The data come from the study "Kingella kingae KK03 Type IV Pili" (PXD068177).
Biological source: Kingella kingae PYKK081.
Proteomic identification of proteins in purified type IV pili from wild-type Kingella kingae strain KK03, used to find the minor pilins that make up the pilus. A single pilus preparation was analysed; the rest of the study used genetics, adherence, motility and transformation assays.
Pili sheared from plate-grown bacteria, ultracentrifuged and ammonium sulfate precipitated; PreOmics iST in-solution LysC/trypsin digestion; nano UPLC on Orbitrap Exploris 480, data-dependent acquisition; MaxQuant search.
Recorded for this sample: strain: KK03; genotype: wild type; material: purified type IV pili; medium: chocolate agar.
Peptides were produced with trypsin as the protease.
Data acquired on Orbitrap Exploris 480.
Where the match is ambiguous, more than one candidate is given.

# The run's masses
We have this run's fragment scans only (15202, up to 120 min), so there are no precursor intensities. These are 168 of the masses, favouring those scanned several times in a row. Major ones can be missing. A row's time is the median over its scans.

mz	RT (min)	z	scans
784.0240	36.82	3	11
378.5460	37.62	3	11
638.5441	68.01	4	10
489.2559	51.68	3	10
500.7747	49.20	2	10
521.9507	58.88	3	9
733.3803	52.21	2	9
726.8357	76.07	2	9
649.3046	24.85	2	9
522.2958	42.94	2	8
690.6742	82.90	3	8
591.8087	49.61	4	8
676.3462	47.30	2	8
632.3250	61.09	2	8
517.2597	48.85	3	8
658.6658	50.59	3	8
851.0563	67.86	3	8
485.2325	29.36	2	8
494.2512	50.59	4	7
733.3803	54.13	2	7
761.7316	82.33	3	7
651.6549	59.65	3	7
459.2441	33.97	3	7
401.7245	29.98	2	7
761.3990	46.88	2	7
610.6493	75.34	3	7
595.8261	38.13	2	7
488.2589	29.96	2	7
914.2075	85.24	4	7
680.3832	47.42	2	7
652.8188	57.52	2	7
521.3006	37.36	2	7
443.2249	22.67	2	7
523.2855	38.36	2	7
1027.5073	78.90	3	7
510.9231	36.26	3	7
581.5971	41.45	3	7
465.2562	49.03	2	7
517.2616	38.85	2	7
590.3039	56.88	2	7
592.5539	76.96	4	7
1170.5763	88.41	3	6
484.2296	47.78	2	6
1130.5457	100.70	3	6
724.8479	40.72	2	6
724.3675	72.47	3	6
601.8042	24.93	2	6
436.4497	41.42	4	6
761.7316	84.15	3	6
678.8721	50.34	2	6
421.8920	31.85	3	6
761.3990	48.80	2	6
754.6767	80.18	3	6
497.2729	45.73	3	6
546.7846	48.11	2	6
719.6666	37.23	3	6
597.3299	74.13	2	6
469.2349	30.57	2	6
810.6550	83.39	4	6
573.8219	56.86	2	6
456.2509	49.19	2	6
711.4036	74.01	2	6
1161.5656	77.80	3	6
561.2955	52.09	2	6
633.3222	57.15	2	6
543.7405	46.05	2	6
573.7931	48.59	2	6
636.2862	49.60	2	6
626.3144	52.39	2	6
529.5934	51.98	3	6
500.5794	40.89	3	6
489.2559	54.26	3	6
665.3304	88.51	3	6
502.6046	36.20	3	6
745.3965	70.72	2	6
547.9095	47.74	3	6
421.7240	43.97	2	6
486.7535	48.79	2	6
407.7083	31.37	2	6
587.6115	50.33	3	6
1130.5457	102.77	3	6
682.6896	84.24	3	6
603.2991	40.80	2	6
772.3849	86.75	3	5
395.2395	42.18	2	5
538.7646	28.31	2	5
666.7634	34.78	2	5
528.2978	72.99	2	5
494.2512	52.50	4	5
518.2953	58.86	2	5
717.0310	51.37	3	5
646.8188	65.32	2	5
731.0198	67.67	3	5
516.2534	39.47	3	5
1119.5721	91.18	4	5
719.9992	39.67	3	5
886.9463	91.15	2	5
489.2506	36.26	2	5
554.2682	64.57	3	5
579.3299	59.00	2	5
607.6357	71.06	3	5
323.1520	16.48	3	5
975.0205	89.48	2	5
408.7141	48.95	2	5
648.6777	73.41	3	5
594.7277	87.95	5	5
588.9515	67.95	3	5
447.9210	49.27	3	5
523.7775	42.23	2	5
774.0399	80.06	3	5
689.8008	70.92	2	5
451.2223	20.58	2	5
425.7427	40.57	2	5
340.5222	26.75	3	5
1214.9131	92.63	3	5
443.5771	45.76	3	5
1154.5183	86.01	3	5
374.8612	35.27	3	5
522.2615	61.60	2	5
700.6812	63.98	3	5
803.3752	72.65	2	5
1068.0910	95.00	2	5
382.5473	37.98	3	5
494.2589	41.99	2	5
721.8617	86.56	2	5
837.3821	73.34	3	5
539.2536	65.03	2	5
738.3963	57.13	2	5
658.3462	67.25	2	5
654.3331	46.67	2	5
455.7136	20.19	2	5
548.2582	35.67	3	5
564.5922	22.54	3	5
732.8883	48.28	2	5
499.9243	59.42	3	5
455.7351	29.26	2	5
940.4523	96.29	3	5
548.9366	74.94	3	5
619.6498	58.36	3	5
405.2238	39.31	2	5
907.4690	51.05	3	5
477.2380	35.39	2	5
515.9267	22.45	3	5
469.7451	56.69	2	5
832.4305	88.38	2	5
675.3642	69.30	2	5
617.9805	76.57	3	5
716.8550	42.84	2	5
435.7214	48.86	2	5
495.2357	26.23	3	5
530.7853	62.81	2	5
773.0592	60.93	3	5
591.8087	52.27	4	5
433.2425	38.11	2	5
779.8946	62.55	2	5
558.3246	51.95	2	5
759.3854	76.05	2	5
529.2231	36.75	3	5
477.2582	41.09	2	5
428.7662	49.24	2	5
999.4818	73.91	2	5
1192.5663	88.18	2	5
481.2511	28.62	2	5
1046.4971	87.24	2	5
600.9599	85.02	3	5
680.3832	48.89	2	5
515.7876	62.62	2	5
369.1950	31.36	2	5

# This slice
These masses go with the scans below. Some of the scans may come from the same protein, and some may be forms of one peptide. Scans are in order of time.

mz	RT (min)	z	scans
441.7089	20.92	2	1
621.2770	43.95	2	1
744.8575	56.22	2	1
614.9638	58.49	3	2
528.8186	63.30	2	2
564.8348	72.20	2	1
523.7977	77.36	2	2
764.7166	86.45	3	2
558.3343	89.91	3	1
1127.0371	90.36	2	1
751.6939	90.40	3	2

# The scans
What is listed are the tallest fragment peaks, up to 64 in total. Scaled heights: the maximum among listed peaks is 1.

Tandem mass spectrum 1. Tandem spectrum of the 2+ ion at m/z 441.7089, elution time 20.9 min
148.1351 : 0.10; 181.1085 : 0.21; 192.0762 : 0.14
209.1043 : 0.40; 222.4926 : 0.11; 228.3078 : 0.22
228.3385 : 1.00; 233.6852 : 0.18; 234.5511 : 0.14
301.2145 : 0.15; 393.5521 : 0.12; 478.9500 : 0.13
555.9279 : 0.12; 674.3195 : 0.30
Peak annotations:
mz,ion
674.3195,y5
209.1043,b2 +AH
181.1085,a2
Ranking: {"AHPEWDK": 0.60}
Protein: D-galactose/methyl-galactoside binding periplasmic protein MglB (mglB, A0AAX2J2K5), if the peptide is right

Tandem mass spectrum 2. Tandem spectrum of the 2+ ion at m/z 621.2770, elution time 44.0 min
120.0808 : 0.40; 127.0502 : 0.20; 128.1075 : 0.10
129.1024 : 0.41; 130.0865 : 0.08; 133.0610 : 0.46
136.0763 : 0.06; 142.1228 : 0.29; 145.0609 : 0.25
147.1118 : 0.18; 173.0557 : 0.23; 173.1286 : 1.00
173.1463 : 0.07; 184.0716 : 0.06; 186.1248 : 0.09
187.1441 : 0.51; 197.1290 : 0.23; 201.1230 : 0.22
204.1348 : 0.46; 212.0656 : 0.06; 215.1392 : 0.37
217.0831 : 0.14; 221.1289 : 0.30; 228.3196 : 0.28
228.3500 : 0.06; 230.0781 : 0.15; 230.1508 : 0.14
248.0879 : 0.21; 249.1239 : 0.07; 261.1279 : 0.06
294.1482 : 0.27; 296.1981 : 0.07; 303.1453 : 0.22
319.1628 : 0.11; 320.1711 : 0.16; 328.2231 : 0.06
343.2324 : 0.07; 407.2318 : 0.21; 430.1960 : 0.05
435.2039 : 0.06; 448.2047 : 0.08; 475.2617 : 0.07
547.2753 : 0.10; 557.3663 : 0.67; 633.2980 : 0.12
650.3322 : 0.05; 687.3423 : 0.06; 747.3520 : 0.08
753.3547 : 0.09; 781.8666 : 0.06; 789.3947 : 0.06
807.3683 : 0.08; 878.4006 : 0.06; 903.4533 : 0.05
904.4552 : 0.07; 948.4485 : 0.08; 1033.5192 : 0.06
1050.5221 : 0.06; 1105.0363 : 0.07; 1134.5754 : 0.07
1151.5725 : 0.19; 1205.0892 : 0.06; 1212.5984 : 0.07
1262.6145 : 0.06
Peak annotations:
mz,ion
147.1118,y1 +K
435.2039,y3 +C[Carbamidomethyl]Q
807.3683,y7
878.4006,y8 +A
217.0831,b2 +TD
129.1024,y1-H2O
130.0865,y1-NH3
120.0808,F immonium
Ranking: {"TDFADASVC[Carbamidomethyl]QK": 0.80}
Protein: Nickel uptake substrate-specific transmembrane region (NCTC10529_00479, A0AAX2J1G4), if the peptide is right

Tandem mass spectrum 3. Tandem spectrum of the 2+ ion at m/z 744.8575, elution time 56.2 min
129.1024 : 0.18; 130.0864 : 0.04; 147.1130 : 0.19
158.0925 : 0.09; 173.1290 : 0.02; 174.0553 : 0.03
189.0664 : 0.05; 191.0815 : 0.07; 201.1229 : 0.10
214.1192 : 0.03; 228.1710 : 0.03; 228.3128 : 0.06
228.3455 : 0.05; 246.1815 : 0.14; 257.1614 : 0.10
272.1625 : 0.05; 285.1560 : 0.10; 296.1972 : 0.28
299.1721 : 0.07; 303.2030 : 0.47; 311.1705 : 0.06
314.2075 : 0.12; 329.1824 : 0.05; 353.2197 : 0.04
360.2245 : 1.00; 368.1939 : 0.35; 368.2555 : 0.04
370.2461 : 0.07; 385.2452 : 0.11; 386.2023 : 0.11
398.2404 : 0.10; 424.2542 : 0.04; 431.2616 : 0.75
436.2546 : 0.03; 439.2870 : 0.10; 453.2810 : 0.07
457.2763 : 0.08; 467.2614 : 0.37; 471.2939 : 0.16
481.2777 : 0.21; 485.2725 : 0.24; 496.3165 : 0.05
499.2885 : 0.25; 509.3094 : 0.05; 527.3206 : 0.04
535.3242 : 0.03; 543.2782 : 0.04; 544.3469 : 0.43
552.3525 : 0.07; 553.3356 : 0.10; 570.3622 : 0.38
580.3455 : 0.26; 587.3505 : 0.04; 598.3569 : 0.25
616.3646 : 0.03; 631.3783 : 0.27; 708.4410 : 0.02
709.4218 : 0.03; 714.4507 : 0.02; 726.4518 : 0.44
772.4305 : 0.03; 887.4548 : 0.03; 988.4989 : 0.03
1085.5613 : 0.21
Peak annotations: none made
Ranking: unassigned

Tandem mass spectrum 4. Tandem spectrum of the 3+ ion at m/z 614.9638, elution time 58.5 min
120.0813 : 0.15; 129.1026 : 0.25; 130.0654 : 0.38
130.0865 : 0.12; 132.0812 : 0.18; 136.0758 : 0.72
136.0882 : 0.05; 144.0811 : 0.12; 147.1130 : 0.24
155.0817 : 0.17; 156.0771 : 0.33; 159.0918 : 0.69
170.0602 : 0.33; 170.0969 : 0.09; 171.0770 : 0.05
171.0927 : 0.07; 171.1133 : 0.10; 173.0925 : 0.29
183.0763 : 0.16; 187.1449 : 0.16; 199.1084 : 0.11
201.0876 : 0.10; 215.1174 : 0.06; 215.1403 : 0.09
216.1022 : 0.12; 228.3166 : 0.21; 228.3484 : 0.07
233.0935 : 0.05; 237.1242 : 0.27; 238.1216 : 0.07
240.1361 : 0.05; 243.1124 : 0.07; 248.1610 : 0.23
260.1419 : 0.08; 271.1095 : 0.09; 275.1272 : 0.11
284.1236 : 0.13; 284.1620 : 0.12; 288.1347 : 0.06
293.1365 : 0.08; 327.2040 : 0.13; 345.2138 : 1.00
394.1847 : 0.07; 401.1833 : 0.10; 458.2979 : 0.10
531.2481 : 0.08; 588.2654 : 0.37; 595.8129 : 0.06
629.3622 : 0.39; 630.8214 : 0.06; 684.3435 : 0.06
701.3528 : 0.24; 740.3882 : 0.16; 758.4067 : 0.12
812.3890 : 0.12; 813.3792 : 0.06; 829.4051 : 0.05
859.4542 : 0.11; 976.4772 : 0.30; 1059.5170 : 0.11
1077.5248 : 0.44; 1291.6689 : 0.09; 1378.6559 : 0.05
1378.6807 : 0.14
Peak annotations:
mz,ion
156.0771,y1 +H
293.1365,y2 +H
394.1847,y3 +T
531.2481,y4 +H
588.2654,y5 +G
701.3528,y6 +I
829.4051,y7 +Q
976.4772,y8 +F
1077.5248,y9 +T
595.8129,y10++ +L
1291.6689,y11 +T
1378.6807,y12 +S
201.0876,b2 +EA
275.1272,y2-H2O
812.3890,y7-NH3
1059.5170,y9-H2O
183.0763,b2-H2O
284.1236,b3-H2O
173.0925,a2
120.0813,F immonium
136.0758,Y immonium
Ranking: {"EATYSTLTFQIGHTHH": 0.99}
Protein: Nickel uptake substrate-specific transmembrane region (NCTC10529_00479, A0AAX2J1G4)

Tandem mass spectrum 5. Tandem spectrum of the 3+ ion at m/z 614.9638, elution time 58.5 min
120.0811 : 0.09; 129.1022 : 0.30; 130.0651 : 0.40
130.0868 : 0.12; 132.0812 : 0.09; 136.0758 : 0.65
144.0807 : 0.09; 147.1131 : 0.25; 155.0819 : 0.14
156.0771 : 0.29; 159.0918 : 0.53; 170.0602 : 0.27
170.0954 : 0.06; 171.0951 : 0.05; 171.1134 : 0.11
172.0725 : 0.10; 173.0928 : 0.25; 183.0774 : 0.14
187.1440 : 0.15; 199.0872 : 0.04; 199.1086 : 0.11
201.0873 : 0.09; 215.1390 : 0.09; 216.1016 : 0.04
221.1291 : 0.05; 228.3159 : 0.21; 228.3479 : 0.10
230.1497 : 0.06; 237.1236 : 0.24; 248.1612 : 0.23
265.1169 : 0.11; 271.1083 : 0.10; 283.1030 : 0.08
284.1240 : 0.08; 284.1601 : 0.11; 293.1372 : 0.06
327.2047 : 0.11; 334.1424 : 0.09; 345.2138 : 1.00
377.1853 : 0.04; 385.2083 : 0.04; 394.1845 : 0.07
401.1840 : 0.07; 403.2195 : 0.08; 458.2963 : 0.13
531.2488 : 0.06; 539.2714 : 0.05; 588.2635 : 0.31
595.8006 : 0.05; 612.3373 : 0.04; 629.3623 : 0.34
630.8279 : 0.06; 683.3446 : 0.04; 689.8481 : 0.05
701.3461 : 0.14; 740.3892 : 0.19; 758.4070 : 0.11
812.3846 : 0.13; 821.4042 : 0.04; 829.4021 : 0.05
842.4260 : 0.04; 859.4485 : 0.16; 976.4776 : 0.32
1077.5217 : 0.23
Same precursor as scan 4 and at about the same time. The peaks in common include that scan's y3, y4, y5, y6, y7, y8, y9 and y10++.
Peak annotations:
mz,ion
156.0771,y1 +H
293.1372,y2 +H
394.1845,y3 +T
531.2488,y4 +H
588.2635,y5 +G
701.3461,y6 +I
829.4021,y7 +Q
976.4776,y8 +F
1077.5217,y9 +T
539.2714,y9++
595.8006,y10++ +L
689.8481,y12++ +ST
201.0873,b2 +EA
683.3446,y6-H2O
812.3846,y7-NH3
183.0774,b2-H2O
284.1240,b3-H2O
173.0928,a2
377.1853,internal TFQ
403.2195,internal STLT
120.0811,F immonium
136.0758,Y immonium
Ranking: {"EATYSTLTFQIGHTHH": 0.99}
Protein: Nickel uptake substrate-specific transmembrane region (NCTC10529_00479, A0AAX2J1G4)

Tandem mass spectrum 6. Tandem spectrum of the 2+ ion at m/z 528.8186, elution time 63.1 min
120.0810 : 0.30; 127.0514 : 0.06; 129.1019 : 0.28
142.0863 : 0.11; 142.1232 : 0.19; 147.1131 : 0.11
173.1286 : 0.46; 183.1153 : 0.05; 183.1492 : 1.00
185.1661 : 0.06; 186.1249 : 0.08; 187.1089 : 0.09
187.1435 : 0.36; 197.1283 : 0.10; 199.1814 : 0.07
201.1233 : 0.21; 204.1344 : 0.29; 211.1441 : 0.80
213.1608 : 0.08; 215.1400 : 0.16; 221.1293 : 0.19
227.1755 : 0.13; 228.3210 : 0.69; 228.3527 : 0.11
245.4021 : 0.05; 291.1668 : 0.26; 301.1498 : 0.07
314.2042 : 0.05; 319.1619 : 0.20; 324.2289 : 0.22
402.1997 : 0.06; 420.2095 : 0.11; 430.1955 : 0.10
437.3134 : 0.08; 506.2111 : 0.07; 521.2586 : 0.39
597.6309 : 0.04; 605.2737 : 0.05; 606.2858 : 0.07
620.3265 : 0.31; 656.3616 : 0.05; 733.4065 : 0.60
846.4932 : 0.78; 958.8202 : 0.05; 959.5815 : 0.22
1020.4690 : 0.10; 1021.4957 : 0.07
Peak annotations:
mz,ion
147.1131,y1 +K
204.1344,y2 +G
291.1668,y3 +S
420.2095,y4 +E
521.2586,y5 +T
620.3265,y6 +V
733.4065,y7 +L
846.4932,y8 +I
959.5815,y9 +L
211.1441,b2 +PL
324.2289,b3 +I
437.3134,b4 +L
129.1019,y1-H2O
186.1249,y2-H2O
187.1089,y2-NH3
402.1997,y4-H2O
183.1492,a2
173.1286,internal VT-CO
183.1153,internal VT-H2O
185.1661,internal LV-CO
199.1814,internal LI-CO
201.1233,internal VT
213.1608,internal LV
227.1755,internal LI
Ranking: {"PLILVTESGK": 0.99}
Protein: Nickel uptake substrate-specific transmembrane region (NCTC10529_00479, A0AAX2J1G4)

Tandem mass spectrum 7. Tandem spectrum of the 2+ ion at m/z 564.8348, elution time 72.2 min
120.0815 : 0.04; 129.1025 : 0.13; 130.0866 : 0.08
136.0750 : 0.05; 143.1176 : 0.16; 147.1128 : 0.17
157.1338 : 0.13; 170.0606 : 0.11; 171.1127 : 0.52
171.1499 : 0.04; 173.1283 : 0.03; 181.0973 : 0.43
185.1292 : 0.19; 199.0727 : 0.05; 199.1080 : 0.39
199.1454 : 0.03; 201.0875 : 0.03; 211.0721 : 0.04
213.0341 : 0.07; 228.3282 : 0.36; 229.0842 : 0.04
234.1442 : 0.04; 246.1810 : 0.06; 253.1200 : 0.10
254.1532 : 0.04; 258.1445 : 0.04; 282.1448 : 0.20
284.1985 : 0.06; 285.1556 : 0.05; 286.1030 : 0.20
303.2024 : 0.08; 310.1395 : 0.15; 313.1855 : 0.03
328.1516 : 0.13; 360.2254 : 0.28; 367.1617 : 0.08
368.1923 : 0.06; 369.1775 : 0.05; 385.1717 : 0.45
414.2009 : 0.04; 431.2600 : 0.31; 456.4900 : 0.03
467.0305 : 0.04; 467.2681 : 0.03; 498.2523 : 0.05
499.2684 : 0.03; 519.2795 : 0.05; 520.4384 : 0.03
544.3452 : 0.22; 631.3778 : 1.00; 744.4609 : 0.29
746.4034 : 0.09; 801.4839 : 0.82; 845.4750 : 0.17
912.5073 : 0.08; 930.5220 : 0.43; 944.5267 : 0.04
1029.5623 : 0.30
Peak annotations:
mz,ion
147.1128,y1 +K
234.1442,y2 +S
519.2795,y5 +ADV
746.4034,y7 +NL
845.4750,y8 +V
944.5267,y9 +V
185.1292,b2 +AL
284.1985,b3 +V
129.1025,y1-H2O
130.0866,y1-NH3
157.1338,a2
Ranking: {"ALVVNLADVSK": 0.90}
Protein: D-galactose/methyl-galactoside binding periplasmic protein MglB (mglB, A0AAX2J2K5)

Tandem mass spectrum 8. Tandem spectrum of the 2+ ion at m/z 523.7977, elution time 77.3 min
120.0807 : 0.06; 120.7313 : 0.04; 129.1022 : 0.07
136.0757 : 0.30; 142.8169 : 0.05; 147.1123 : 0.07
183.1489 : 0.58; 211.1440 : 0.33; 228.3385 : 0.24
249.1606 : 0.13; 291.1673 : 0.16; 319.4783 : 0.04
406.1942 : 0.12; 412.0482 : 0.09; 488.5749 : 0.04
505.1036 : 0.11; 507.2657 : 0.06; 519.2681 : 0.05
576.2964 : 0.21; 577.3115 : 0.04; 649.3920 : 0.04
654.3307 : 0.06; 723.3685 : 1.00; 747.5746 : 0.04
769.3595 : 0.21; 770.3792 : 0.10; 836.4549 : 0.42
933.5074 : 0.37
Peak annotations:
mz,ion
147.1123,y1 +K
291.1673,y3 +GS
406.1942,y4 +D
576.2964,y6 +GI
723.3685,y7 +F
836.4549,y8 +I
933.5074,y9 +P
211.1440,b2 +LP
129.1022,y1-H2O
183.1489,a2
120.0807,F immonium
Ranking: {"LPIFGIDGSK": 0.99}
Protein: D-galactose/methyl-galactoside binding periplasmic protein MglB (mglB, A0AAX2J2K5)

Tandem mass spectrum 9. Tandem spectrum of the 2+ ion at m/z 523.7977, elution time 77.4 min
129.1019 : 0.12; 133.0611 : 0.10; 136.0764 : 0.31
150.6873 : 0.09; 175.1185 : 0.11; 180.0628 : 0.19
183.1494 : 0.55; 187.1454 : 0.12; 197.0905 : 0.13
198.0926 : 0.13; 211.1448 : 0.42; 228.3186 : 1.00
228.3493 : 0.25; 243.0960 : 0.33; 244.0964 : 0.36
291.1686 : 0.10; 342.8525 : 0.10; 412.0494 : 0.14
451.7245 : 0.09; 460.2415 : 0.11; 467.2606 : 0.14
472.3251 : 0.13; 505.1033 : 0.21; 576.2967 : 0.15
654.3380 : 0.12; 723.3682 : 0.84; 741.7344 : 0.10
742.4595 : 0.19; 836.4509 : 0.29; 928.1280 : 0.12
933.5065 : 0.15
Same precursor as scan 8 and at about the same time. The peaks in common include scan 8's b2, y3, y6, y7, y8 and y9.
Peak annotations:
mz,ion
291.1686,y3 +GSK
576.2967,y6 +GID
723.3682,y7 +F
836.4509,y8 +I
933.5065,y9 +P
467.2606,y9++
211.1448,b2 +LP
129.1019,y1-H2O
183.1494,a2
Ranking: {"LPIFGIDGSK": 0.99}
Protein: D-galactose/methyl-galactoside binding periplasmic protein MglB (mglB, A0AAX2J2K5)

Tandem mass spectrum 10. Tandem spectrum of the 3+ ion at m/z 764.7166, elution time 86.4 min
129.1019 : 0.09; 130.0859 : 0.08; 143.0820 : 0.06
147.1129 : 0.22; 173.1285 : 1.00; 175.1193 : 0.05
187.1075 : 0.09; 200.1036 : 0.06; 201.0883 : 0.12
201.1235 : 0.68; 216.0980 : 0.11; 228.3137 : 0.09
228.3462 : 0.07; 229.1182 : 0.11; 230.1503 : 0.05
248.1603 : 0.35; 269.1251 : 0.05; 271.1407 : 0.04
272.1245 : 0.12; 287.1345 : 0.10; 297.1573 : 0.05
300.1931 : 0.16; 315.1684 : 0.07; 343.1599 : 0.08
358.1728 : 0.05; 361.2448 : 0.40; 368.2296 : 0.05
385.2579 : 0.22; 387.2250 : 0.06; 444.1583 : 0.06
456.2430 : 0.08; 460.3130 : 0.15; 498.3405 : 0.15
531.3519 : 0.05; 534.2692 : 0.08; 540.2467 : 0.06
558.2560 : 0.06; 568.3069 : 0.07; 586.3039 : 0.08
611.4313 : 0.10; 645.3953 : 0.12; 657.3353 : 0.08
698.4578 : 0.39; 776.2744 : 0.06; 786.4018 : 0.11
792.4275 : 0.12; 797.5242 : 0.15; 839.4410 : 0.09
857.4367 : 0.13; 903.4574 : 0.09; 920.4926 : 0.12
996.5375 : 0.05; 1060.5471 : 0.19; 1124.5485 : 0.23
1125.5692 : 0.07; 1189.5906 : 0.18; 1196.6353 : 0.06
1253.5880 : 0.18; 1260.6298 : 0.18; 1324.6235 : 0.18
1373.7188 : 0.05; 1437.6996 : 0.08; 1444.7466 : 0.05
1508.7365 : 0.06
Peak annotations:
mz,ion
175.1193,y1 +R
385.2579,y3 +PL
498.3405,y4 +I
611.4313,y5 +I
698.4578,y6 +S
797.5242,y7 +V
229.1182,b2 +VE
368.2296,y3-NH3
201.1235,a2
271.1407,internal AQA
Ranking: {"VEAQAFSDTTGDDGTVSIIPLR": 0.90}
Protein: Nickel uptake substrate-specific transmembrane region (NCTC10529_00479, A0AAX2J1G4)
Apparently also in the isolation window: SIVSQAAEALAEGM[Oxidation]QM[Oxidation]NAVLTK [z=3] - y1 147.1129, y2 248.1603, b3 300.1931, y3 361.2448, b4 387.2250, y4 460.3130, y5 531.3519, y6 645.3953, b8 786.4018, y7 792.4275, b9 857.4367, y8 920.4926, y10 1124.5485, y11 1253.5880, y12 1324.6235

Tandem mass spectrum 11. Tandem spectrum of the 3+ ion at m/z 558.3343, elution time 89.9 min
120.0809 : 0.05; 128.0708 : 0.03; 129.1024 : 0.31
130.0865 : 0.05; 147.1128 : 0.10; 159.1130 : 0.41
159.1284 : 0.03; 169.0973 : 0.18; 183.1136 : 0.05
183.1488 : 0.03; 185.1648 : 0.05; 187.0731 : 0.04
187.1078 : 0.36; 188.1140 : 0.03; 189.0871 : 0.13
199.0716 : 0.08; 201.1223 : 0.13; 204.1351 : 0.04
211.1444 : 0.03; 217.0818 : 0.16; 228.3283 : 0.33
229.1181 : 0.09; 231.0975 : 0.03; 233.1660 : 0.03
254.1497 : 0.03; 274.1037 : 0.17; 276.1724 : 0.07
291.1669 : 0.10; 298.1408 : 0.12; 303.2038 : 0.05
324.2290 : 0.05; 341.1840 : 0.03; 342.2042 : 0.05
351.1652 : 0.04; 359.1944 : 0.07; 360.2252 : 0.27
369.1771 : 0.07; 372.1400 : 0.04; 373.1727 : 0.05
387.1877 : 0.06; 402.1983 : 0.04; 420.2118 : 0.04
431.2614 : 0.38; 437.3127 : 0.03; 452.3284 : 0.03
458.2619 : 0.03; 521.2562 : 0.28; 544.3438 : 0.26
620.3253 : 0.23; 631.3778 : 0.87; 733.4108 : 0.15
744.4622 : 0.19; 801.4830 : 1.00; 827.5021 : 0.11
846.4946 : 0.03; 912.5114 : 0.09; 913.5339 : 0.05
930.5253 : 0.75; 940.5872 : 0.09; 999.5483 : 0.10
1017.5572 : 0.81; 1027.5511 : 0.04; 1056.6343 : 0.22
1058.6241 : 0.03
Against scan 6, the neutral mass is about 616.36 Da heavier. Shared peaks include scan 6's y1, y2, y3, y4, y5, y6, y7 and y8. Moved by the same mass: that scan's b2 to 827.5021 (b7 here), b3 to 940.5872 (b8 here).
Peak annotations:
mz,ion
147.1128,y1 +K
204.1351,y2 +G
291.1669,y3 +S
420.2118,y4 +E
521.2562,y5 +T
620.3253,y6 +V
733.4108,y7 +L
846.4946,y8 +I
1056.6343,y10 +PL
229.1181,b2 +LD
342.2042,b3 +I
827.5021,b7
940.5872,b8 +I
129.1024,y1-H2O
130.0865,y1-NH3
187.1078,y2-NH3
402.1983,y4-H2O
201.1223,a2
274.1037,internal ESG
324.2290,internal PLI
437.3127,internal PLIL
120.0809,F immonium
Ranking: {"LDIFKPLILVTESGK": 0.99}
Protein: Nickel uptake substrate-specific transmembrane region (NCTC10529_00479, A0AAX2J1G4)
Apparently also in the isolation window: VSEGLSLAGGVK [z=2] - y3 303.2038, y4 360.2252, b4 373.1727, y5 431.2614, y6 544.3438, y7 631.3778, y8 744.4622, y9 801.4830, y10 930.5253, y11 1017.5572

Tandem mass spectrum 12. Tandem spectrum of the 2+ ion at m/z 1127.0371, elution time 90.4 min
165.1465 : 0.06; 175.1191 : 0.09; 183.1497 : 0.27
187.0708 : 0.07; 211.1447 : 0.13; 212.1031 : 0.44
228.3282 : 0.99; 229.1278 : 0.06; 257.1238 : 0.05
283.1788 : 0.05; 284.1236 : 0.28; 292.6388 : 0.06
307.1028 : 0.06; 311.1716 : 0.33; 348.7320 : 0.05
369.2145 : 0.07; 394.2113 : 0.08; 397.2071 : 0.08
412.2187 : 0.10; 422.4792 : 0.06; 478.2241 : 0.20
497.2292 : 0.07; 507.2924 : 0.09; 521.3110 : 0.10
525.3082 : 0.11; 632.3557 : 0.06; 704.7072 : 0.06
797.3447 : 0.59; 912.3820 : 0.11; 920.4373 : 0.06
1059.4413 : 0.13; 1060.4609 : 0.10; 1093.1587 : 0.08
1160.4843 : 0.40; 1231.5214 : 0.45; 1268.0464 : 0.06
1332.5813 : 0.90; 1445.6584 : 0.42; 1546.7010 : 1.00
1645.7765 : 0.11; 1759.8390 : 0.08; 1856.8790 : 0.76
Peak annotations:
mz,ion
175.1191,y1 +R
478.2241,y4 +TSD
797.3447,y7 +GFD
912.3820,y8 +D
1059.4413,y9 +F
1160.4843,y10 +T
1231.5214,y11 +A
1332.5813,y12 +T
1445.6584,y13 +L
1546.7010,y14 +T
1645.7765,y15 +V
1759.8390,y16 +N
1856.8790,y17 +P
187.0708,b2 +GE
284.1236,b3 +P
397.2071,b4 +L
920.4373,y17-NH3++
369.2145,a4
183.1497,internal PL-CO
211.1447,internal PL
212.1031,internal PN
311.1716,internal PNV
412.2187,internal PNVT
521.3110,internal PLPNV
525.3082,internal PNVTL
Ranking: {"GEPLPNVTLTATFDGFDTSDR": 0.99}
Protein: Nickel uptake substrate-specific transmembrane region (NCTC10529_00479, A0AAX2J1G4)

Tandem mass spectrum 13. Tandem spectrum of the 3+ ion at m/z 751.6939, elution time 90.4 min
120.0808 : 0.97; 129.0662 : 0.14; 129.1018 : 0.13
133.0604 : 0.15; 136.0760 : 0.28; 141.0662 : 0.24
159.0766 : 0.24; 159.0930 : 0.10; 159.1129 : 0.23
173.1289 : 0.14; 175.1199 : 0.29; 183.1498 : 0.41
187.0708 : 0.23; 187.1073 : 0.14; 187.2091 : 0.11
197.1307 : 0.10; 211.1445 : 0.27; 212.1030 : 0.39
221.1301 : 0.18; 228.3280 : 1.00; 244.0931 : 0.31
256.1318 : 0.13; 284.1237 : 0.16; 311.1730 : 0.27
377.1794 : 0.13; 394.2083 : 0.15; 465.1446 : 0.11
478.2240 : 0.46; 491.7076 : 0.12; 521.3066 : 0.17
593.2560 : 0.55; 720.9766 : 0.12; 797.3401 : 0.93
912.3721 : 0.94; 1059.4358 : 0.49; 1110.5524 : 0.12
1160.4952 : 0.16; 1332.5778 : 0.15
The same neutral mass as scan 12, in a different charge state and at about the same time. The peaks in common include that scan's b3, y1, y4, y7, y8, y9, y10 and y12.
Peak annotations:
mz,ion
175.1199,y1 +R
377.1794,y3 +SD
478.2240,y4 +T
593.2560,y5 +D
797.3401,y7 +GF
912.3721,y8 +D
1059.4358,y9 +F
1160.4952,y10 +T
1332.5778,y12 +TA
187.0708,b2 +GE
284.1237,b3 +P
159.0766,a2
256.1318,a3
183.1498,internal PL-CO
211.1445,internal PL
212.1030,internal PN
311.1730,internal PNV
521.3066,internal PLPNV
120.0808,F immonium
Ranking: {"GEPLPNVTLTATFDGFDTSDR": 0.99}
Protein: Nickel uptake substrate-specific transmembrane region (NCTC10529_00479, A0AAX2J1G4)

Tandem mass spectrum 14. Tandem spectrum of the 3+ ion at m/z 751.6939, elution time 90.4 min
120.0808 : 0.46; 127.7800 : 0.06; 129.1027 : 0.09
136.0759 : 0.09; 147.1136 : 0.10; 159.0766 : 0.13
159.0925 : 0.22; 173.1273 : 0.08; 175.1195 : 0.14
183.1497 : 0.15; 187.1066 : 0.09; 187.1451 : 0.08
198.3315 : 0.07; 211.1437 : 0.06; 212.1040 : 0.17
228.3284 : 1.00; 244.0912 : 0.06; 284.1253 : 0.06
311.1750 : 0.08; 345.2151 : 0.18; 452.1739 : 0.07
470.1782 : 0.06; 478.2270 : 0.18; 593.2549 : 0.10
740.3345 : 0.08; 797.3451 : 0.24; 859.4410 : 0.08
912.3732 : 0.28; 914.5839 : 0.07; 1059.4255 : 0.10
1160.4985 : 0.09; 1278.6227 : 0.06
The same precursor as scan 13 and at about the same time. The peaks in common include that scan's b3, y1, y4, y5, y7, y8 and y10.
Peak annotations:
mz,ion
175.1195,y1 +R
478.2270,y4 +TSD
593.2549,y5 +D
797.3451,y7 +GF
912.3732,y8 +D
1160.4985,y10 +TF
284.1253,b3 +GEP
159.0766,a2
311.1750,internal PNV
120.0808,F immonium
Ranking: {"GEPLPNVTLTATFDGFDTSDR": 0.90}
Protein: Nickel uptake substrate-specific transmembrane region (NCTC10529_00479, A0AAX2J1G4)

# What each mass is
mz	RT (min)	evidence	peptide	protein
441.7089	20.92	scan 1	AHPEWDK (uncertain)	mglB, if the peptide is right
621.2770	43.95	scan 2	TDFADASVC[Carbamidomethyl]QK (uncertain)	Nickel uptake substrate-specific transmembrane region (A0AAX2J1G4), if the peptide is right
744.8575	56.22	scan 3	unknown	-
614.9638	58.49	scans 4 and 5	EATYSTLTFQIGHTHH	Nickel uptake substrate-specific transmembrane region (A0AAX2J1G4)
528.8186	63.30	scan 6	PLILVTESGK	Nickel uptake substrate-specific transmembrane region (A0AAX2J1G4)
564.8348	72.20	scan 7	ALVVNLADVSK	mglB
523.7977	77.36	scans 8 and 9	LPIFGIDGSK	mglB
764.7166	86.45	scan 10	VEAQAFSDTTGDDGTVSIIPLR	Nickel uptake substrate-specific transmembrane region (A0AAX2J1G4)
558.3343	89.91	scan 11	LDIFKPLILVTESGK	Nickel uptake substrate-specific transmembrane region (A0AAX2J1G4)
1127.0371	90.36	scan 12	GEPLPNVTLTATFDGFDTSDR	Nickel uptake substrate-specific transmembrane region (A0AAX2J1G4)
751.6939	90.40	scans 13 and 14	GEPLPNVTLTATFDGFDTSDR	Nickel uptake substrate-specific transmembrane region (A0AAX2J1G4)

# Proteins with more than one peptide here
- Scans 4, 5, 6, 10, 11, 12, 13 and 14: 5 peptides of Nickel uptake substrate-specific transmembrane region (NCTC10529_00479, A0AAX2J1G4). These scans cover residues 55-69, 181-201, 207-228 and 251-266 of its 266 residues. Scan 2 may belong here too.
- Scans 7, 8 and 9: 2 peptides of D-galactose/methyl-galactoside binding periplasmic protein MglB (mglB, A0AAX2J2K5). These scans cover residues 95-105 and 265-274 of its 347 residues. Scan 1 may belong here too.